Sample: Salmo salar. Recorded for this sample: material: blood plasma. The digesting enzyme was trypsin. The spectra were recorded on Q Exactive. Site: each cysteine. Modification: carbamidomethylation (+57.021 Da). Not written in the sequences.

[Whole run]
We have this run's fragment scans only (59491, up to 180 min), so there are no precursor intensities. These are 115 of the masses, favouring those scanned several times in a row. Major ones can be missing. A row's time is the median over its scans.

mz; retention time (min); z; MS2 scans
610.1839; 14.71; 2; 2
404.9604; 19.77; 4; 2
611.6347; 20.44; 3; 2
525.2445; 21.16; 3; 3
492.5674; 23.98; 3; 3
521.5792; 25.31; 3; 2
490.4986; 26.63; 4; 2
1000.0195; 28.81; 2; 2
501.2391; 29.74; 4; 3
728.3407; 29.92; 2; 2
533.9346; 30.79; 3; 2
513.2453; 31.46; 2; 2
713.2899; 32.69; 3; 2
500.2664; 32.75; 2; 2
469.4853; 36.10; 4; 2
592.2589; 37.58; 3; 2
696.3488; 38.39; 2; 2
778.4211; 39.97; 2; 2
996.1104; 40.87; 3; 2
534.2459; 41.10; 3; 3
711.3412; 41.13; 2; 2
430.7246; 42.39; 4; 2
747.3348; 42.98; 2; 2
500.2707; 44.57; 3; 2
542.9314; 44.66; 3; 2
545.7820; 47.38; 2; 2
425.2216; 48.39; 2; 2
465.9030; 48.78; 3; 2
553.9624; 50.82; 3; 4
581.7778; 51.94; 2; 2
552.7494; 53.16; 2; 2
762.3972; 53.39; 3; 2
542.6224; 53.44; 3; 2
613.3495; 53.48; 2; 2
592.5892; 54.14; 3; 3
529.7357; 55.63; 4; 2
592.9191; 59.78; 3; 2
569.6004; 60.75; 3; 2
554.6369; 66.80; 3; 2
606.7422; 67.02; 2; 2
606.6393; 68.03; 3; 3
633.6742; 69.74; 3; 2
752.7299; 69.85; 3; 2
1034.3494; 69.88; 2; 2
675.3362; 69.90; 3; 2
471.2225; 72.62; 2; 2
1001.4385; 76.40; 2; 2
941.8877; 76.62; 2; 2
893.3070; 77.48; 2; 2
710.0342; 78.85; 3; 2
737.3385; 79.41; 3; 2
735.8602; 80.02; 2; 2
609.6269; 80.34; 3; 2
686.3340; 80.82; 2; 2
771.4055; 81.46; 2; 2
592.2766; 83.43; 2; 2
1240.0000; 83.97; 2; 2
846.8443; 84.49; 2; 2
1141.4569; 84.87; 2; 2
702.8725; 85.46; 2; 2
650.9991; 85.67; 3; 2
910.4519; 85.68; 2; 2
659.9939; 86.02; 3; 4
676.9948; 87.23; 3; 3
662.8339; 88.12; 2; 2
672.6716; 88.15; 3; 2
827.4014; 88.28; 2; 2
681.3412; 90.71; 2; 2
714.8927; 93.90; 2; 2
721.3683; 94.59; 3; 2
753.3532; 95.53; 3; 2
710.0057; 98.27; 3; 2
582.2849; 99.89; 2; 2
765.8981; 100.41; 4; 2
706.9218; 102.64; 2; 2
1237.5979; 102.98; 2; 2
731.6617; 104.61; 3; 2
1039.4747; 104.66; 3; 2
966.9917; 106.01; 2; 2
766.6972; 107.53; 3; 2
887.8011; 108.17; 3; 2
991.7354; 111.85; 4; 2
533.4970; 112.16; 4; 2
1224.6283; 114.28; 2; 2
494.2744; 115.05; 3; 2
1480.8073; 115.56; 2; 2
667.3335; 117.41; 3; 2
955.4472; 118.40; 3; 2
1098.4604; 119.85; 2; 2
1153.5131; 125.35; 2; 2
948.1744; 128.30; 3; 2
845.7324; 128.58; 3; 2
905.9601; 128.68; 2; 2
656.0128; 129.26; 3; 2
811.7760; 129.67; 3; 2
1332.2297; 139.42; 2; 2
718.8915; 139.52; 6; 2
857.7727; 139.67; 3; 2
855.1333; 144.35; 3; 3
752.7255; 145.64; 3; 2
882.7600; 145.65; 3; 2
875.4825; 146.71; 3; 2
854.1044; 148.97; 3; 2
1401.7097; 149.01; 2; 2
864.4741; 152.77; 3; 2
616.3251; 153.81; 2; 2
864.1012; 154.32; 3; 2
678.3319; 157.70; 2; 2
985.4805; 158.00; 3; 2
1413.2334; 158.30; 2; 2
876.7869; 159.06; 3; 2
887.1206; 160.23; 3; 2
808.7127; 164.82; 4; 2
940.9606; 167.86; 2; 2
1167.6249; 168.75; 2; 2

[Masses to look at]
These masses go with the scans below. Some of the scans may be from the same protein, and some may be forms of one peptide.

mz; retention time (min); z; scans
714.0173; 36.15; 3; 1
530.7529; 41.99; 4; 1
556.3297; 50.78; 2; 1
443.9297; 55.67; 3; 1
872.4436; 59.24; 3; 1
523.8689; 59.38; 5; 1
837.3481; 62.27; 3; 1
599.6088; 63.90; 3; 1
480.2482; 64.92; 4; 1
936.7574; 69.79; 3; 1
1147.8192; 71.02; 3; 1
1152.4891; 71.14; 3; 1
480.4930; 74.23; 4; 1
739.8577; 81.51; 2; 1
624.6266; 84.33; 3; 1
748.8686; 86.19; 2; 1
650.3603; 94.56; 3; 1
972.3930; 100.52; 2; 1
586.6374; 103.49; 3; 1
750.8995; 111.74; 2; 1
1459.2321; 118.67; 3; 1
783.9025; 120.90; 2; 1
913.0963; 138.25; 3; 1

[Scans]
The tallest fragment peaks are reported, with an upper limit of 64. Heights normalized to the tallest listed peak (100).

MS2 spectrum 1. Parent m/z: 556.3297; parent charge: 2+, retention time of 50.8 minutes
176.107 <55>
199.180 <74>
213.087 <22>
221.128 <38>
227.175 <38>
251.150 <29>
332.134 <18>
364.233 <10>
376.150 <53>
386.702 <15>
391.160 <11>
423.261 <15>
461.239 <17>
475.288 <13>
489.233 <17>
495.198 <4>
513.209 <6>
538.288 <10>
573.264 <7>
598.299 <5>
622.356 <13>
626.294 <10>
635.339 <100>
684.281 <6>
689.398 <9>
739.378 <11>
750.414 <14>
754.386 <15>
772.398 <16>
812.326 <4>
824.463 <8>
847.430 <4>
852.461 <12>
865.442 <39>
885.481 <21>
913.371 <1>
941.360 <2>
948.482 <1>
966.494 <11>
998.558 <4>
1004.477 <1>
Ion assignments:
199.180 → a2
213.087 → int PD
227.175 → b2
251.150 → int IH
364.233 → int IIH
376.150 → int PDY
386.702 → y6²⁺
423.261 → y3
489.233 → int PDYI
513.209 → int HPDY
538.288 → y4
635.339 → y5
689.398 → b6
754.386 → y6-H2O
772.398 → y6
824.463 → a7
852.461 → b7
885.481 → y7
998.558 → y8
Interpretation: IIIHPDYIK
Confidence in the match: almost certain, 99%
Next best: none in contention
Source protein: Mannan-binding lectin serine protease 2 (LOC106597909, A0A1S3QWE3)

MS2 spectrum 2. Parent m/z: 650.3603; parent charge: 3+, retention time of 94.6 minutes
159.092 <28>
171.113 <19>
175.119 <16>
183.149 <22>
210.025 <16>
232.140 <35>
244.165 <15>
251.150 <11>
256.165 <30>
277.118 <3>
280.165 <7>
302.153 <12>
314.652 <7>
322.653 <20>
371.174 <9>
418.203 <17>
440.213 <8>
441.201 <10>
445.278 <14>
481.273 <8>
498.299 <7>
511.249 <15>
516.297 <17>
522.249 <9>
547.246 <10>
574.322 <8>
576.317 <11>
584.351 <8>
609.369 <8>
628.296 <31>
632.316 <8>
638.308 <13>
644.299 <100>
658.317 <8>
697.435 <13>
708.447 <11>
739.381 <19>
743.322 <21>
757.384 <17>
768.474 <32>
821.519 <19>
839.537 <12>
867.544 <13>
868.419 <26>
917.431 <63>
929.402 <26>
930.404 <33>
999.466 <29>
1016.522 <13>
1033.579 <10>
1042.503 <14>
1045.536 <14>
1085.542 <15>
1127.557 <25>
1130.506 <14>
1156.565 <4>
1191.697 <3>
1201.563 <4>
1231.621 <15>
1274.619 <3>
Ion assignments:
175.119 → y1
232.140 → y2
322.653 → y6²⁺
371.174 → int PIC
418.203 → y4
547.246 → y5
609.369 → b6
644.299 → y6
708.447 → b7
739.381 → y7-H2O
757.384 → y7
821.519 → b8
1127.557 → y10
1191.697 → b11
Interpretation: VKLGPNVLPICLPEADGR via the M+1 peak
Confidence in the match: almost certain, 99%
Next best: none in contention
Source protein: Mannan-binding lectin serine protease 2 (LOC106597909, A0A1S3QWE3)

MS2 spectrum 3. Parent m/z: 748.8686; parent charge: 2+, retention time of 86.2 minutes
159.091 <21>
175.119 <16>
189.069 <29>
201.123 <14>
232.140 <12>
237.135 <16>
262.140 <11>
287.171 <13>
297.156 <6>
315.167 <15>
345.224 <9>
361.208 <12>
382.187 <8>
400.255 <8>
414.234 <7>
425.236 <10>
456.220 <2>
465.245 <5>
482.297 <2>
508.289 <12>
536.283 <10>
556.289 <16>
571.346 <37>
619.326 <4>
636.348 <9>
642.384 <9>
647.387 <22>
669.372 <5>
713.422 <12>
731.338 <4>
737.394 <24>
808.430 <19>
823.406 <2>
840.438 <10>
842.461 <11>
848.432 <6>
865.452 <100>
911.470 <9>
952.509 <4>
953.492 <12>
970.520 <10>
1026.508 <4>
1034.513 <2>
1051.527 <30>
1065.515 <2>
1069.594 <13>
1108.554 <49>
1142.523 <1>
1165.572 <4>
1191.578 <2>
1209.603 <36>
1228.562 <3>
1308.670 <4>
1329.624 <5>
Ion assignments:
159.091 → Imm-W
175.119 → y1
189.069 → b2
201.123 → int VT
232.140 → y2
345.224 → y3
508.289 → y4
636.348 → y5
737.394 → y6
808.430 → y7
848.432 → y8-NH3
865.452 → y8
1034.513 → y9-NH3
1051.527 → y9
1108.554 → y10
1209.603 → y11
1308.670 → y12
Interpretation: GMVTGWGATQYLGR
Confidence in the match: almost certain, 99%
Next best: none in contention
Source protein: Coagulation factor IX-like (LOC106612366, A0A1S3SX40)

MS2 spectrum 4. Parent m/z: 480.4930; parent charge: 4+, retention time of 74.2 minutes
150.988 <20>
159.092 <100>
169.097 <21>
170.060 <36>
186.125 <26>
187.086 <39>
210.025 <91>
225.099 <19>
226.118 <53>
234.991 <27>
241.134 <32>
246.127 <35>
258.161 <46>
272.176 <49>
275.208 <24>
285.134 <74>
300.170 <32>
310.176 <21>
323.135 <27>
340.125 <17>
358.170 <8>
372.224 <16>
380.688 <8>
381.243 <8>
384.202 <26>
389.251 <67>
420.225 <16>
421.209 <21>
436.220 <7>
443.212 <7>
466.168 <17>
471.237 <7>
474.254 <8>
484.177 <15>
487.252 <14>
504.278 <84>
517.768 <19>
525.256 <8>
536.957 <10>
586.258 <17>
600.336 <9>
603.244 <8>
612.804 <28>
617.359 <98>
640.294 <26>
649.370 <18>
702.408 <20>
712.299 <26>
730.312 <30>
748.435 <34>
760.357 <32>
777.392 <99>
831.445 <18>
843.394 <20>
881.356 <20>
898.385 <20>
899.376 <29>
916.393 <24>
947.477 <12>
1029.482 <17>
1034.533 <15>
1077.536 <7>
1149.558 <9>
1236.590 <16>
Ion assignments:
159.092 → Imm-W
225.099 → int HS
272.176 → a2
275.208 → y2
285.134 → int FH
300.170 → b2
340.125 → int HSN[+0.9840]
358.170 → int DNK
372.224 → y3-NH3
380.688 → y6-NH3²⁺
384.202 → int VFH
389.251 → y3
443.212 → b7²⁺
471.237 → int VFHS
474.254 → y8²⁺
487.252 → y4-NH3
504.278 → y4
517.768 → y9²⁺
600.336 → y5-NH3
617.359 → y5
777.392 → y6
1029.482 → b9
1034.533 → y9
1149.558 → y10
1236.590 → y11
Interpretation: IWVFHSN[+0.9840]SGLCLDNKK
Confidence in the match: almost certain, 98%
Next best: none in contention
Source protein: Protein AMBP (LOC100136563, A0A1S3LTS1)

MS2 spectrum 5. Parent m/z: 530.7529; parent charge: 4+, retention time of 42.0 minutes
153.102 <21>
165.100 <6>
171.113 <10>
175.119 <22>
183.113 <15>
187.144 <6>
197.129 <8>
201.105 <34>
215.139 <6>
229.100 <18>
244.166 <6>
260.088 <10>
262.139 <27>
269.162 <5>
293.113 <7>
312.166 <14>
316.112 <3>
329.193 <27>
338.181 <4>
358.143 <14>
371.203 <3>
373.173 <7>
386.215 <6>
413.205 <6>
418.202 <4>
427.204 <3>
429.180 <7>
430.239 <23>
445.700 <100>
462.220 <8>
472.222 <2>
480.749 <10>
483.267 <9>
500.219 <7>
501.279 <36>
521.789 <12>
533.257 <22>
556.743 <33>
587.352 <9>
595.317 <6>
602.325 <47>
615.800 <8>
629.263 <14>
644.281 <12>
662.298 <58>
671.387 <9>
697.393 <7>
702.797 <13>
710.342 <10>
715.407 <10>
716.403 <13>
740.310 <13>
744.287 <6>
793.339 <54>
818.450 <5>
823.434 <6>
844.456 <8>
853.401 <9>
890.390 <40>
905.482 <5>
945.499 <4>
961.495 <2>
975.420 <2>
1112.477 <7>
Ion assignments:
165.100 → y3²⁺
175.119 → y1
260.088 → int SGD
312.166 → y3-NH3
329.193 → y3
373.173 → int ISGD
418.202 → b7-H2O²⁺
427.204 → b7²⁺
430.239 → y4
483.267 → y5-H2O
501.279 → y5
556.743 → b10²⁺
602.325 → y6
629.263 → b11-H2O²⁺
697.393 → y7-H2O
702.797 → b12²⁺
715.407 → y7
740.310 → b6
844.456 → y8
853.401 → b7
890.390 → y16-NH3²⁺
1112.477 → b10
Interpretation: HGKCEQISGDYELTATPGR via the M+1 peak
Confidence in the match: almost certain, 99%
Next best: none in contention
Source protein: Protein AMBP (LOC100136563, A0A1S3LTS1)

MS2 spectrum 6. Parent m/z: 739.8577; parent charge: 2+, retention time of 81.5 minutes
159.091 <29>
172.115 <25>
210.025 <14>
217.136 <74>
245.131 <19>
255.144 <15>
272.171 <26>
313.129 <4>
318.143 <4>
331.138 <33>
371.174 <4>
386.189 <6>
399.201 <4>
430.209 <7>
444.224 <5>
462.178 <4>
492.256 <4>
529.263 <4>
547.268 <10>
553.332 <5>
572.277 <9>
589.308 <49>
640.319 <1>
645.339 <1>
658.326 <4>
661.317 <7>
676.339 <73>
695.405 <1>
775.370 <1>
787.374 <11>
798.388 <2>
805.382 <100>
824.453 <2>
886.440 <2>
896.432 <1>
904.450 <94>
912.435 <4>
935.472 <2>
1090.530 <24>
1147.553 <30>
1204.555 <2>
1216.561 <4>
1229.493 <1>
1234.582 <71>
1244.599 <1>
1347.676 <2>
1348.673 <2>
Ion assignments:
159.091 → Imm-W
217.136 → a2
245.131 → b2
255.144 → y2-NH3
272.171 → y2
313.129 → int SGW-H2O
318.143 → int PGY
331.138 → int SGW
371.174 → b4-H2O
430.209 → int SGWV
444.224 → int LSGW
492.256 → y4
572.277 → y5-NH3
589.308 → y5
658.326 → y6-H2O
676.339 → y6
787.374 → y7-H2O
805.382 → y7
886.440 → y8-H2O
904.450 → y8
1090.530 → y9
1147.553 → y10
1216.561 → y11-H2O
1234.582 → y11
1347.676 → y12
1348.673 → y12 isotope
Interpretation: MLSGWVESPGYPR
Confidence in the match: almost certain, 99%
Next best: none in contention
Source protein: Mannan-binding lectin serine protease 2 (LOC106597909, A0A1S3QWE3)

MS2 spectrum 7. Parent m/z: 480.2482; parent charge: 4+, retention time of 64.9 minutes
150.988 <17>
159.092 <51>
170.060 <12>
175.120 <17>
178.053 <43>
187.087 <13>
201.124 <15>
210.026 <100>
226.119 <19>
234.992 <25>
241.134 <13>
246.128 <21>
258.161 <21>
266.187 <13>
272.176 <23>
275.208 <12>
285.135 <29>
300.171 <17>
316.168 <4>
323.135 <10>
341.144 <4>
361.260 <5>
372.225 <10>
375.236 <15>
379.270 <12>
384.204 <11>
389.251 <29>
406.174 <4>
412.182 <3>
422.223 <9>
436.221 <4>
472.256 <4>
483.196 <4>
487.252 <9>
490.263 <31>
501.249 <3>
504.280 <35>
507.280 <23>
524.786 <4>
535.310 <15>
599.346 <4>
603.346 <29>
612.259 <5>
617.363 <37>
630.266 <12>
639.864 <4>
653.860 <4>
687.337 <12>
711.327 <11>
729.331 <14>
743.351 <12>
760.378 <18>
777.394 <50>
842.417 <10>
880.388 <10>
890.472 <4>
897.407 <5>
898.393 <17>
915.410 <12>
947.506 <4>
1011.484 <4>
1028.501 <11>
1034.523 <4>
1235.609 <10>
Relative to scan 4, this peptide measures about 0.98 Da lighter. Recurring here: scan 4's b2, y2, y3, y4, y5, y6 and y9. Shifted by that mass: scan 4's b9 to 1028.501, y11 to 1235.609.
Ion assignments:
159.092 → Imm-W
272.176 → a2
275.208 → y2
300.171 → b2
372.225 → y3-NH3
384.204 → int VFH
389.251 → y3
487.252 → y4-NH3
504.280 → y4
599.346 → y5-H2O
617.363 → y5
760.378 → y13²⁺
777.394 → y6
890.472 → y7
947.506 → y8
1011.484 → b9-NH3
1028.501 → b9
1034.523 → y9
1235.609 → y11
Interpretation: IWVFHSNSGLCLDNKK
Confidence in the match: almost certain, 99%
Next best: none in contention
Source protein: Protein AMBP (LOC100136563, A0A1S3LTS1)

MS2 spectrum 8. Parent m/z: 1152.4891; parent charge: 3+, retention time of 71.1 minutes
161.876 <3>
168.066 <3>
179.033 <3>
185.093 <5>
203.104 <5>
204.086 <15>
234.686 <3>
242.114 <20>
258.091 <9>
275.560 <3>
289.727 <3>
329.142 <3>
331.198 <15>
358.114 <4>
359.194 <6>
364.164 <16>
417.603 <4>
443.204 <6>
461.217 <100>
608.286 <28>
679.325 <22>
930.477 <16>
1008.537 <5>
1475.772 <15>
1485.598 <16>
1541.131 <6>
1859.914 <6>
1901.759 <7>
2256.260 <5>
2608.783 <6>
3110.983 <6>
Ion assignments:
185.093 → b2-H2O
203.104 → b2
242.114 → b3-H2O
258.091 → int PC
331.198 → a4
359.194 → b4
364.164 → y3
461.217 → y4
608.286 → y5
679.325 → y6
Interpretation: TTGVQCSCAEGYQLDEDGKTCSETVAFPCGK
Confidence in the match: about even, 60%
Next best: none in contention
Source protein: a variant or close relative of Coagulation factor IX-like (LOC106612366, A0A1S3SX40), if the peptide is right

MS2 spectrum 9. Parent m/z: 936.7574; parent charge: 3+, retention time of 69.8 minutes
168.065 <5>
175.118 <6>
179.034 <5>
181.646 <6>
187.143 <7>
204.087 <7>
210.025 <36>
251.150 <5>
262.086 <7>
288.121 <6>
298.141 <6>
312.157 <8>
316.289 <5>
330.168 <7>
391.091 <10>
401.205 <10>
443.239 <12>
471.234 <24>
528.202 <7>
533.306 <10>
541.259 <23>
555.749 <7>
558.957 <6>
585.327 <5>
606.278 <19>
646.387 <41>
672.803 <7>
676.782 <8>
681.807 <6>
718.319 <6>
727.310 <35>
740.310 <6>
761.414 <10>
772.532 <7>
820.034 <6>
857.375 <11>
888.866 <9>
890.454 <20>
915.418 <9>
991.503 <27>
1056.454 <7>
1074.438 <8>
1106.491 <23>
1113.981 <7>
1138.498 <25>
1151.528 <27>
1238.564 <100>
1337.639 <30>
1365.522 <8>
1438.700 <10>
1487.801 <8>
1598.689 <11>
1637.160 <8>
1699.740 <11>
Ion assignments:
175.118 → y1
251.150 → int HL
262.086 → int TC
443.239 → a4
471.234 → b4
533.306 → y5
646.387 → y6
676.782 → b12-H2O²⁺
727.310 → b13-H2O²⁺
761.414 → y7
890.454 → y8
915.418 → b8
991.503 → y9
1151.528 → y10
1238.564 → y11
1337.639 → y12
1699.740 → y15
Interpretation: LGYHLDTDGHTCTVSCTEDLSGTLR
Confidence in the match: almost certain, 99%
Next best: none in contention
Source protein: Mannan-binding lectin serine protease 2 (LOC106597909, A0A1S3QWE3)

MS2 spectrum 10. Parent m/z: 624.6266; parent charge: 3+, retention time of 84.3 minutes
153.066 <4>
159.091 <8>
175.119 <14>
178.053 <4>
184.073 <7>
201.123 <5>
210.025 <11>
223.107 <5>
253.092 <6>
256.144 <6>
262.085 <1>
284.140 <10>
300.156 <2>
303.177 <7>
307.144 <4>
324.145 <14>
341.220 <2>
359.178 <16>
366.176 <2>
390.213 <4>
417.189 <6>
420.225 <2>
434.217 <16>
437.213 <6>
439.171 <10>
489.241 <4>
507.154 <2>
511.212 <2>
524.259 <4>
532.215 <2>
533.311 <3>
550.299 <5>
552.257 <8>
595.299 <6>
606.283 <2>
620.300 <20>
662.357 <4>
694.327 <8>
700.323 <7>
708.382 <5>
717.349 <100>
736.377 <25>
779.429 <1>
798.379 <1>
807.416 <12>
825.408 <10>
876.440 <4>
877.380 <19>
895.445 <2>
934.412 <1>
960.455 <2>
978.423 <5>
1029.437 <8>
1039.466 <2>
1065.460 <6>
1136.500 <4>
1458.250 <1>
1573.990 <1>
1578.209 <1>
Ion assignments:
159.091 → Imm-W
175.119 → y1
253.092 → int HD
256.144 → int PW-CO
262.085 → int TC
284.140 → int PW
300.156 → int DIA
303.177 → y2
324.145 → b2
359.178 → y5²⁺
366.176 → int HDI
417.189 → y3-NH3
434.217 → y3
437.213 → int HDIA
439.171 → b3
489.241 → b9-H2O²⁺
524.259 → a4
552.257 → b4
620.300 → y4
700.323 → y5-NH3
708.382 → a6
717.349 → y5
736.377 → b6
807.416 → b7
876.440 → b8-H2O
877.380 → y6
978.423 → y7
1065.460 → y8
1136.500 → y9
Interpretation: WHDIAIASTCPWMQR
Confidence in the match: almost certain, 99%
Next best: none in contention
Source protein: Protein AMBP (LOC100136563, A0A1S3LTS1)

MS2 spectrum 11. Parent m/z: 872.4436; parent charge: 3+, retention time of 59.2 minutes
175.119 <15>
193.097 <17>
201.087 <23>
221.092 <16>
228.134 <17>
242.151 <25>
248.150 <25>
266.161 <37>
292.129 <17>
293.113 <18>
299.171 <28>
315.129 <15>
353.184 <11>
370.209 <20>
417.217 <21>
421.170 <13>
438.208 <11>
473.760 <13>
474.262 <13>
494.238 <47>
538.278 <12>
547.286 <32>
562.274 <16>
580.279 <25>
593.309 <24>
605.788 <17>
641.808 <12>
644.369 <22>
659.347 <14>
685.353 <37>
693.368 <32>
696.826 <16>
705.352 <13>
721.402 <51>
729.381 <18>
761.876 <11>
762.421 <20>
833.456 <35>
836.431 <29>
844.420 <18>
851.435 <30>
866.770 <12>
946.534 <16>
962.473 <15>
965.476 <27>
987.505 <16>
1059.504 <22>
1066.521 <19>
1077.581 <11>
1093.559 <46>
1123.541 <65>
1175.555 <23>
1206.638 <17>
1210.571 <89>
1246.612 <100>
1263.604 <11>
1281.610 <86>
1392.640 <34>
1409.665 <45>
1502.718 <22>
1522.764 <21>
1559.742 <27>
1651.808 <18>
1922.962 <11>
Ion assignments:
175.119 → y1
242.151 → int LQ
248.150 → b2-H2O
266.161 → b2
315.129 → int GDAA
417.217 → b9-H2O²⁺
438.208 → b4
473.760 → b10-H2O²⁺
474.262 → b10-H2O²⁺ isotope
494.238 → y4
538.278 → b11-H2O²⁺
547.286 → b11²⁺
562.274 → y10²⁺
580.279 → b6
593.309 → y5
605.788 → y11²⁺
659.347 → b13-NH3²⁺
693.368 → b7
696.826 → y13-NH3²⁺
721.402 → y6
761.876 → y14²⁺
836.431 → y7
851.435 → b9
866.770 → precursor-NH3³⁺
965.476 → y8
1066.521 → y9
1093.559 → b11
1123.541 → y10
1206.638 → b12
1210.571 → y11
1263.604 → y12-H2O
1281.610 → y12
1392.640 → y13-NH3
1409.665 → y13
1522.764 → y14
1651.808 → y15
1922.962 → y18
Interpretation: HKGDAAIGTLELQASGTEDKVSMTR
Confidence in the match: almost certain, 99%
Next best: none in contention
Source protein: Protein AMBP (LOC100136563, A0A1S3LTS1)

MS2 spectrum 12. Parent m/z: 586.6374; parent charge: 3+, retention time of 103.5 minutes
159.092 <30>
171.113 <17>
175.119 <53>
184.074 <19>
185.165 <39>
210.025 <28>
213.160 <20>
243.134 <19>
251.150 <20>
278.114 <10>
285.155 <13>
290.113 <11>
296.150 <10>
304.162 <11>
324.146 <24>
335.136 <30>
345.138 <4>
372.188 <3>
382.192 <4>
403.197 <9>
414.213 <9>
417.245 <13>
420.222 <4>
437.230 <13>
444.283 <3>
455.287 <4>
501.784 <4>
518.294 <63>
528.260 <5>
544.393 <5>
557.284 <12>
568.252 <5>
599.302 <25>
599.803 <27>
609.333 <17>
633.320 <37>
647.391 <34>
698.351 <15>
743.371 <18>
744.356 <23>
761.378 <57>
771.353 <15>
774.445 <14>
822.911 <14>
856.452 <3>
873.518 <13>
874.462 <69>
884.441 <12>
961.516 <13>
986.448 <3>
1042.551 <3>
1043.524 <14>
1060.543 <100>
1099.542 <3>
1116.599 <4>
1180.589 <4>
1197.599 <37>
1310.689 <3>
Ion assignments:
159.092 → Imm-W
171.113 → b2
175.119 → y1
243.134 → int IE
251.150 → int LH
278.114 → int NY
285.155 → b3
296.150 → int HW-CO
304.162 → y2
324.146 → int HW
335.136 → int GNY
345.138 → int QDT
372.188 → y6-H2O²⁺
414.213 → int YLH
417.245 → y3
437.230 → int LHW
518.294 → y4
528.260 → int NYLH
599.302 → y9²⁺
599.803 → y9²⁺ isotope
633.320 → y5
743.371 → y6-H2O
744.356 → y6-NH3
761.378 → y6
822.911 → y13²⁺
856.452 → y7-H2O
874.462 → y7
884.441 → b7
1043.524 → y8-NH3
1060.543 → y8
1197.599 → y9
1310.689 → y10
Interpretation: LGNYLHWIQDTIER
Confidence in the match: almost certain, 99%
Next best: none in contention
Source protein: Coagulation factor IX-like (LOC106612366, A0A1S3SX40)

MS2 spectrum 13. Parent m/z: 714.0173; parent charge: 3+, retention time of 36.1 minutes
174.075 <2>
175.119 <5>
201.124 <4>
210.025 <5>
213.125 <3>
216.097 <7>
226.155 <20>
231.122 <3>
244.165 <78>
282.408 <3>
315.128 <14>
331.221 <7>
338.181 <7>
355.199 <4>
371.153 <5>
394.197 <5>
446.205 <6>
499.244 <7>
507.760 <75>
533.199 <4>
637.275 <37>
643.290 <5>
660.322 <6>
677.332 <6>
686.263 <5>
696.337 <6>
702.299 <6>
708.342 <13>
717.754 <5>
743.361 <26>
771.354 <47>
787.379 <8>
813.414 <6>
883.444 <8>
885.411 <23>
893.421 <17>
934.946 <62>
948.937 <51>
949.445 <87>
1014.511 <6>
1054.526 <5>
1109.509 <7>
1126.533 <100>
Ion assignments:
216.097 → a2
226.155 → y2-H2O
244.165 → y2
315.128 → b3
355.199 → y3-NH3
394.197 → y7²⁺
499.244 → y9-NH3²⁺
507.760 → y9²⁺
677.332 → b12²⁺
702.299 → b6
708.342 → precursor-NH3³⁺
787.379 → y7
948.937 → b17²⁺
949.445 → b17²⁺ isotope
1014.511 → y9
1109.509 → b10-NH3
1126.533 → b10
Interpretation: NEAACRLPVDARPCTGQPK
Confidence in the match: highly likely, 90%
Next best: none in contention
Source protein: Protein AMBP (LOC100136563, A0A1S3LTS1)

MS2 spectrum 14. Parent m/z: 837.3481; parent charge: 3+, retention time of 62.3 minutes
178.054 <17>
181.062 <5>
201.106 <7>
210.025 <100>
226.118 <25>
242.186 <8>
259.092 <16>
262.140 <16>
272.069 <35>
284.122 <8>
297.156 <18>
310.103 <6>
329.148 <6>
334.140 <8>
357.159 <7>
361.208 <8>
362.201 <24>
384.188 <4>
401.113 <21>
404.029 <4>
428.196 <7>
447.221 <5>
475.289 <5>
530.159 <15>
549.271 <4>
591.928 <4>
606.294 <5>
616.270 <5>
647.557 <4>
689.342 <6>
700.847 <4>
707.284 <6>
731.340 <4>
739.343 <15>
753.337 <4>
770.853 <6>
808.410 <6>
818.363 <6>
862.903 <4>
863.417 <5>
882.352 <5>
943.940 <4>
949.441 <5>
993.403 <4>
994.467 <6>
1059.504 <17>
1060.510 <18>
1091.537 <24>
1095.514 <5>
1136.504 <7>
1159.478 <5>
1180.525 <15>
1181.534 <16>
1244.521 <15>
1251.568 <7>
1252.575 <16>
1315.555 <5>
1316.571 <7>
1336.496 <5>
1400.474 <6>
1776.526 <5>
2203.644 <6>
Ion assignments:
272.069 → b2-H2O
284.122 → int PGE
334.140 → int GEF
362.201 → y3
401.113 → b3-H2O
447.221 → int GEFL
475.289 → y4
530.159 → b4-H2O
808.410 → y7
994.467 → y9
1091.537 → y10
1400.474 → b11-NH3
Interpretation: ECEEYCGVM[+15.9949]KDPGEGEFLKTN via the M+2 peak
Confidence in the match: highly likely, 90%
Next best: none in contention
Source protein: Protein AMBP (LOC100136563, A0A1S3LTS1)

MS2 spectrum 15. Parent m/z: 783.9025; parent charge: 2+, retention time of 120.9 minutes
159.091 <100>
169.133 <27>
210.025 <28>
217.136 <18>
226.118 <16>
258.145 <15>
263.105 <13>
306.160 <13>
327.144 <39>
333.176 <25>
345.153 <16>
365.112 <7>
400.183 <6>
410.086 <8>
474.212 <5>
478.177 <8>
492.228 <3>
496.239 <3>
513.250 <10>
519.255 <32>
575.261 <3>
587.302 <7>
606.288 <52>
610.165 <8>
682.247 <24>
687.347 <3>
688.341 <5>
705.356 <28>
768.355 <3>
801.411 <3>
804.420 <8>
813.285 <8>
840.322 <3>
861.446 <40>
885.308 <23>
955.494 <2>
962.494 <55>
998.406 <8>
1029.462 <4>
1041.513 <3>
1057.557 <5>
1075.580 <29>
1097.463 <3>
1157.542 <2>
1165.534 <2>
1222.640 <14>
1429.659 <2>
Ion assignments:
159.091 → Imm-W
258.145 → y2-H2O
327.144 → b3-H2O
333.176 → y3
345.153 → b3
474.212 → b4-H2O
492.228 → b4
519.255 → y4
587.302 → b5-H2O
606.288 → y5
687.347 → y6-H2O
688.341 → b6-H2O
705.356 → y6
804.420 → y7
861.446 → y8
962.494 → y9
1057.557 → y10-H2O
1075.580 → y10
1222.640 → y11
Interpretation: GTWFLTGVVSWGEK
Confidence in the match: almost certain, 99%
Next best: none in contention
Source protein: Coagulation factor IX-like (LOC106612366, A0A1S3SX40)

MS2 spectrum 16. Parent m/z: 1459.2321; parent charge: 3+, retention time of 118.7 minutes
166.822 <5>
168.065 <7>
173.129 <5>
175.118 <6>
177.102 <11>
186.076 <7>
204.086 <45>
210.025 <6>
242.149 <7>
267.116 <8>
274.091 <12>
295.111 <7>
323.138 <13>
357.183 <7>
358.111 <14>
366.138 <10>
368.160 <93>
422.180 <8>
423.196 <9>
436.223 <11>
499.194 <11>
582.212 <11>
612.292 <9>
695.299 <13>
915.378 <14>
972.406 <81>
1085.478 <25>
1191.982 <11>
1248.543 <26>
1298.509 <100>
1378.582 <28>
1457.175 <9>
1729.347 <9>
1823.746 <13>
Ion assignments:
175.118 → y1
177.102 → a2
242.149 → int LQ
267.116 → int YM-CO
295.111 → int YM
368.160 → b3
422.180 → y3
499.194 → b4
582.212 → y4
612.292 → b5
695.299 → y5
915.378 → y7
972.406 → y8
1085.478 → y9
1191.982 → y19²⁺
1248.543 → y10
Interpretation: GFYMLQDFDECEEDPDNGCTQFCH[+15.9949]NYIGGYLCSCR via the M+2 peak
Confidence in the match: more likely than not, 75%
Next best: GFYMLQDFDECEEDP[+15.9949]DNGCTQFCHNYIGGYLCSCR via the M+2 peak (less likely, 10%)
Source protein: Mannan-binding lectin serine protease 2 (LOC106597909, A0A1S3QWE3)

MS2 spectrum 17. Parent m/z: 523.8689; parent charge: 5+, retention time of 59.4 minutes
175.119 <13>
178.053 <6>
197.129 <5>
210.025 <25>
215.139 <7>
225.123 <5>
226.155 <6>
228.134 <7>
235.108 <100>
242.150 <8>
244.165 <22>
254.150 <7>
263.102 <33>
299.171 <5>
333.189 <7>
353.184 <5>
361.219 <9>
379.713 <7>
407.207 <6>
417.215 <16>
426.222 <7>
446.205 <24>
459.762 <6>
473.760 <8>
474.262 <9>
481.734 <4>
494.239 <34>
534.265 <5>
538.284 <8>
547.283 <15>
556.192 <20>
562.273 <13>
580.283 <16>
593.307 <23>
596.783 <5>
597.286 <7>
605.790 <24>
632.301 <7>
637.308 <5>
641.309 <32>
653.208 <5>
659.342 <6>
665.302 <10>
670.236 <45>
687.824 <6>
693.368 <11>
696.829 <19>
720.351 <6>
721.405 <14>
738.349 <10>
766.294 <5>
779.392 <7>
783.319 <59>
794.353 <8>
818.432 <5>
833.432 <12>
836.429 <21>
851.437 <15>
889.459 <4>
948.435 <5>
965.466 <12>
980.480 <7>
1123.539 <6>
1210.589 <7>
The same neutral mass as scan 11, in a different charge state and at about the same time. The peaks in common include that scan's y4, y5, y6, y7, y8, y10, y10²⁺ and y11²⁺.
Ion assignments:
175.119 → y1
197.129 → int TL-H2O
215.139 → int TL
242.150 → int LQ
407.207 → y3
417.215 → b9-H2O²⁺
426.222 → b9²⁺
473.760 → b10-H2O²⁺
474.262 → b10-H2O²⁺ isotope
494.239 → y4
538.284 → b11-H2O²⁺
547.283 → b11²⁺
562.273 → y10²⁺
580.283 → b6
593.307 → y5
596.783 → y11-H2O²⁺
597.286 → y11-H2O²⁺ isotope
605.790 → y11²⁺
641.309 → y12²⁺
659.342 → b13-NH3²⁺
693.368 → b7
696.829 → y13-NH3²⁺
721.405 → y6
833.432 → b9-H2O
836.429 → y7
851.437 → b9
965.466 → y8
1123.539 → y10
Interpretation: HKGDAAIGTLELQASGTEDKVSMTR
Confidence in the match: almost certain, 99%
Next best: none in contention
Source protein: Protein AMBP (LOC100136563, A0A1S3LTS1)

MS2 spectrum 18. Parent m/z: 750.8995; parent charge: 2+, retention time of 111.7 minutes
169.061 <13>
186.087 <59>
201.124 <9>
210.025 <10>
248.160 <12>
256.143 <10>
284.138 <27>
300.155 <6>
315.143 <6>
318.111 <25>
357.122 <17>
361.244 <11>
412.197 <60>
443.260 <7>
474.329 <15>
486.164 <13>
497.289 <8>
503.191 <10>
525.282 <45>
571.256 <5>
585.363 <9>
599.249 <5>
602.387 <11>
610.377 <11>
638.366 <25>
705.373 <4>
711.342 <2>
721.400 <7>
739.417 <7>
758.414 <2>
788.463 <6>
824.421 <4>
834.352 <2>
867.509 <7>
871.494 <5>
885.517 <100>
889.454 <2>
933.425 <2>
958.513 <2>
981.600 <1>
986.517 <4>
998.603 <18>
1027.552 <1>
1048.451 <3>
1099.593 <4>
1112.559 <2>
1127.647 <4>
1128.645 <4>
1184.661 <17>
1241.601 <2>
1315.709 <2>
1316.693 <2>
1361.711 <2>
Ion assignments:
169.061 → b2-NH3
186.087 → b2
248.160 → y2
256.143 → int PW-CO
284.138 → int PW
300.155 → int GEI
315.143 → int WQ
318.111 → int MGE
357.122 → b4-NH3
361.244 → y3
412.197 → int PWQ
443.260 → y7²⁺
474.329 → y4
486.164 → b5-NH3
503.191 → b5
525.282 → int IPWQ
585.363 → y5-NH3
599.249 → b6-NH3
602.387 → y5
638.366 → int PWQLL
739.417 → int PWQLLT
788.463 → y6
867.509 → y7-H2O
885.517 → y7
998.603 → y8
1127.647 → y9
1128.645 → y9 isotope
1184.661 → y10
1315.709 → y11
Interpretation: ANMGEIPWQLLTK
Confidence in the match: almost certain, 99%
Next best: none in contention
Source protein: Mannan-binding lectin serine protease 2 (LOC106597909, A0A1S3QWE3)

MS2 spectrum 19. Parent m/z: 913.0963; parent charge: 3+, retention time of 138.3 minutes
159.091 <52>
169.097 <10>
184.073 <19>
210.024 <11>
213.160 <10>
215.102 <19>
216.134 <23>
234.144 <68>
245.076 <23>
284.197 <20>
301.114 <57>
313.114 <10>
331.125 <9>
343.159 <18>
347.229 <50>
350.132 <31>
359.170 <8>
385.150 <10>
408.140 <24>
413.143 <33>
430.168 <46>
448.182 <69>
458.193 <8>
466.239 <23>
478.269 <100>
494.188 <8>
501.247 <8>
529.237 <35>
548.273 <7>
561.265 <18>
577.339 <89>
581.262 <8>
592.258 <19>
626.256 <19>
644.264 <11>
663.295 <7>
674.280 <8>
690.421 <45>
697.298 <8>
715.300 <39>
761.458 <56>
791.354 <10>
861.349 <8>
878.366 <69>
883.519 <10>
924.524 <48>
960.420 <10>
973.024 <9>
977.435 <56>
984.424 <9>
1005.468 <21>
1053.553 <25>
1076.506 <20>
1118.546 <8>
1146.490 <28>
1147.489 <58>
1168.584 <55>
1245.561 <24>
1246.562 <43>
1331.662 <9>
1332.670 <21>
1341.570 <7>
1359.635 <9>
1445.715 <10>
Ion assignments:
159.091 → Imm-W
213.160 → int IV
215.102 → int DV
216.134 → y2-H2O
234.144 → y2
245.076 → int DE
284.197 → int AIV
313.114 → int DTN-H2O
331.125 → int DTN
343.159 → int GADV
347.229 → y3
350.132 → int DAY
408.140 → int YDE
430.168 → b4
478.269 → y4
494.188 → int DTNY
501.247 → a5
529.237 → b5
577.339 → y5
626.256 → b6-H2O
644.264 → b6
690.421 → y6
697.298 → b7-H2O
715.300 → b7
761.458 → y7
878.366 → b8
924.524 → y8
977.435 → b9
1053.553 → y9
1076.506 → b10
1168.584 → y10
1331.662 → y11
1445.715 → y12
Interpretation: WGADVDAYVVDTNYDEYAIVMLSK
Confidence in the match: almost certain, 99%
Next best: none in contention
Source protein: Protein AMBP (LOC100136563, A0A1S3LTS1)

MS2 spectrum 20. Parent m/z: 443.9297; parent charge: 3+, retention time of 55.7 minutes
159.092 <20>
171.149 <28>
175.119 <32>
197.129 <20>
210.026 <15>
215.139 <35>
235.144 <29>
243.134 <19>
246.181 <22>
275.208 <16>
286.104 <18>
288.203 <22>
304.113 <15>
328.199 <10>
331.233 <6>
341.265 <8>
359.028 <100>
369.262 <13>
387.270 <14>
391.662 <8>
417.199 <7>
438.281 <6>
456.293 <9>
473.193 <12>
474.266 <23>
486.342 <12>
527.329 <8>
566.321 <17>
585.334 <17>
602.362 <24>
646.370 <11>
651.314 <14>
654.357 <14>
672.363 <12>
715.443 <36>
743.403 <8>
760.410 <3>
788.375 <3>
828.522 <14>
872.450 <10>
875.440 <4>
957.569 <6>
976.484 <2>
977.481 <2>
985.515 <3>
Ion assignments:
171.149 → a2
175.119 → y1
286.104 → int SSE-H2O
288.203 → y2
304.113 → int SSE
417.199 → int SSEI
474.266 → y4
566.321 → y10²⁺
585.334 → y5-NH3
602.362 → y5
715.443 → y6
828.522 → y7
957.569 → y8
Interpretation: VVSSEILKGELR
Confidence in the match: almost certain, 99%
Next best: none in contention
Source protein: Apolipoprotein D (apoda.1, A0A1S3QZH9)

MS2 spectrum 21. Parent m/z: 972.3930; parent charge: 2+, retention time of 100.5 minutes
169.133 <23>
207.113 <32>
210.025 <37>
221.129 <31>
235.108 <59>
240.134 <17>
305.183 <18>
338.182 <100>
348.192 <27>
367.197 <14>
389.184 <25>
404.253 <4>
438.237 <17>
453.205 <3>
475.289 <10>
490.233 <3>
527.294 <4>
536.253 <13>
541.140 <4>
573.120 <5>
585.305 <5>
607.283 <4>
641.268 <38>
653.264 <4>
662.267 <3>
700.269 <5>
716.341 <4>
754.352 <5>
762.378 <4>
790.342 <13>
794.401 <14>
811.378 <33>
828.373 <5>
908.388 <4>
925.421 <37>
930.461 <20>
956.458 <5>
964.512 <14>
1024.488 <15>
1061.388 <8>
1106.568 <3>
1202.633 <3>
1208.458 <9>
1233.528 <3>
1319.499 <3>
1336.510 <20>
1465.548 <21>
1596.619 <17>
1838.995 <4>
Ion assignments: no assignments
Interpretation: unknown

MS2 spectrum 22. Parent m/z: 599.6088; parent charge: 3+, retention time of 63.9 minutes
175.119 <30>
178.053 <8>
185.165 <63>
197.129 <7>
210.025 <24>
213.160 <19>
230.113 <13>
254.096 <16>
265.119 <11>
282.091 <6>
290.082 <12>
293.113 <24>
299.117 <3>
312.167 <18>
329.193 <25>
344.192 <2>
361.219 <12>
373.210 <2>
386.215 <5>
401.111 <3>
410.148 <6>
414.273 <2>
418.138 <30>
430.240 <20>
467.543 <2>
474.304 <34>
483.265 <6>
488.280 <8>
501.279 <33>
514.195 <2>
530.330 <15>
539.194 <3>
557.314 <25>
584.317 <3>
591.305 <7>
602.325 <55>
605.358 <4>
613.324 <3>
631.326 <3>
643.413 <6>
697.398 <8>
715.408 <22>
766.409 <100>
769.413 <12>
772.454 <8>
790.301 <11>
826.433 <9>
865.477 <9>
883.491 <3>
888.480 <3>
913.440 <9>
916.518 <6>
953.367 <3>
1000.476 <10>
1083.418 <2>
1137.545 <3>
Ion assignments:
175.119 → y1
290.082 → b2
312.167 → y3-NH3
329.193 → y3
401.111 → b3-NH3
418.138 → b3
430.240 → y4
483.265 → y5-H2O
501.279 → y5
514.195 → b4-NH3
584.317 → y6-H2O
602.325 → y6
697.398 → y7-H2O
715.408 → y7
790.301 → b7
826.433 → y8-H2O
953.367 → b8
Interpretation: CEQISGDYELTATPGR
Confidence in the match: almost certain, 99%
Next best: none in contention
Source protein: Protein AMBP (LOC100136563, A0A1S3LTS1)

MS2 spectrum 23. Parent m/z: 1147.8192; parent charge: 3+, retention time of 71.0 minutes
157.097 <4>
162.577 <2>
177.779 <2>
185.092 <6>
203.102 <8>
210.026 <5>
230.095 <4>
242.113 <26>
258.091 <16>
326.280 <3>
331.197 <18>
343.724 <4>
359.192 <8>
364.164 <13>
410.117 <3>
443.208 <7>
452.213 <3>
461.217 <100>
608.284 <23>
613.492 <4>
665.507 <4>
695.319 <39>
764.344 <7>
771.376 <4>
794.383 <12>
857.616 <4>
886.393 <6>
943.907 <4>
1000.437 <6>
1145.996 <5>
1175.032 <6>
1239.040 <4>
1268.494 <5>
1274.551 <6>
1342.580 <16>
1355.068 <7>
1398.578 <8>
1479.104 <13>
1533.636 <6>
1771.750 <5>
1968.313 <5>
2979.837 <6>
Ion assignments:
157.097 → int GV
185.092 → b2-H2O
203.102 → b2
230.095 → int PC-CO
242.113 → b3-H2O
258.091 → int PC
331.197 → a4
359.192 → b4
364.164 → y3
443.208 → y4-H2O
461.217 → y4
608.284 → y5
695.319 → y6
764.344 → y14²⁺
794.383 → y7
886.393 → y16²⁺
943.907 → y17²⁺
1000.437 → y18²⁺
1145.996 → y20²⁺
1239.040 → y22²⁺
1274.551 → y23²⁺
1342.580 → y12
1533.636 → y27-NH3²⁺
1771.750 → y16
Interpretation: TTGVQCSCAEGYQLDEDGKTCSEAVSFPCGK
Confidence in the match: almost certain, 99%
Next best: none in contention
Source protein: Coagulation factor IX-like (LOC106612366, A0A1S3SX40)

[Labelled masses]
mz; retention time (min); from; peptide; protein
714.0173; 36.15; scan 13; NEAACRLPVDARPCTGQPK; Protein AMBP (A0A1S3LTS1)
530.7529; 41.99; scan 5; HGKCEQISGDYELTATPGR via the M+1 peak; Protein AMBP (A0A1S3LTS1)
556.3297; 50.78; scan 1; IIIHPDYIK; Mannan-binding lectin serine protease 2 (A0A1S3QWE3)
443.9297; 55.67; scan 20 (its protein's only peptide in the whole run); VVSSEILKGELR; apoda.1 (rests on one peptide)
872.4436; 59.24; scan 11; HKGDAAIGTLELQASGTEDKVSMTR; Protein AMBP (A0A1S3LTS1)
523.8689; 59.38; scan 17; HKGDAAIGTLELQASGTEDKVSMTR; Protein AMBP (A0A1S3LTS1)
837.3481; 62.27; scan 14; ECEEYCGVM[+15.9949]KDPGEGEFLKTN via the M+2 peak; Protein AMBP (A0A1S3LTS1)
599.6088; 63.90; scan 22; CEQISGDYELTATPGR; Protein AMBP (A0A1S3LTS1)
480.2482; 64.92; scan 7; IWVFHSNSGLCLDNKK; Protein AMBP (A0A1S3LTS1)
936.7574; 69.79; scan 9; LGYHLDTDGHTCTVSCTEDLSGTLR; Mannan-binding lectin serine protease 2 (A0A1S3QWE3)
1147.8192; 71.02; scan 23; TTGVQCSCAEGYQLDEDGKTCSEAVSFPCGK; Coagulation factor IX-like (A0A1S3SX40)
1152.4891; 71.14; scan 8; TTGVQCSCAEGYQLDEDGKTCSETVAFPCGK (uncertain); a variant or close relative of Coagulation factor IX-like (A0A1S3SX40), if the peptide is right
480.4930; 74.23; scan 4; IWVFHSN[+0.9840]SGLCLDNKK; Protein AMBP (A0A1S3LTS1)
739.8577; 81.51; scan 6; MLSGWVESPGYPR; Mannan-binding lectin serine protease 2 (A0A1S3QWE3)
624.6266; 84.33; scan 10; WHDIAIASTCPWMQR; Protein AMBP (A0A1S3LTS1)
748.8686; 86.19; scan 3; GMVTGWGATQYLGR; Coagulation factor IX-like (A0A1S3SX40)
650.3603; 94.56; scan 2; VKLGPNVLPICLPEADGR via the M+1 peak; Mannan-binding lectin serine protease 2 (A0A1S3QWE3)
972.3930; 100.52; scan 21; unknown; -
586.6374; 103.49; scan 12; LGNYLHWIQDTIER; Coagulation factor IX-like (A0A1S3SX40)
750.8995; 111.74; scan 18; ANMGEIPWQLLTK; Mannan-binding lectin serine protease 2 (A0A1S3QWE3)
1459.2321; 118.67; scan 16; GFYMLQDFDECEEDPDNGCTQFCH[+15.9949]NYIGGYLCSCR via the M+2 peak (site uncertain); Mannan-binding lectin serine protease 2 (A0A1S3QWE3)
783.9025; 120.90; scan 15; GTWFLTGVVSWGEK; Coagulation factor IX-like (A0A1S3SX40)
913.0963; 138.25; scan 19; WGADVDAYVVDTNYDEYAIVMLSK; Protein AMBP (A0A1S3LTS1)

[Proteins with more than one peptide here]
- Scans 1, 2, 6, 9, 16 and 18: 6 peptides of Mannan-binding lectin serine protease 2 (LOC106597909, A0A1S3QWE3). These scans cover residues 18-30, 126-185, 439-451, 508-516 and 539-556 of its 696 residues.
- Scans 3, 12, 15 and 23: 4 peptides of Coagulation factor IX-like (LOC106612366, A0A1S3SX40). These scans cover residues 147-177, 366-379, 436-449 and 462-475 of its 483 residues. Scan 8 may belong here too.
- Scans 4, 5, 7, 10, 11, 13, 14, 17, 19 and 22: 8 peptides of Protein AMBP (LOC100136563, A0A1S3LTS1). These scans cover residues 43-82, 87-105, 113-136, 287-321 and 336-356 of its 356 residues.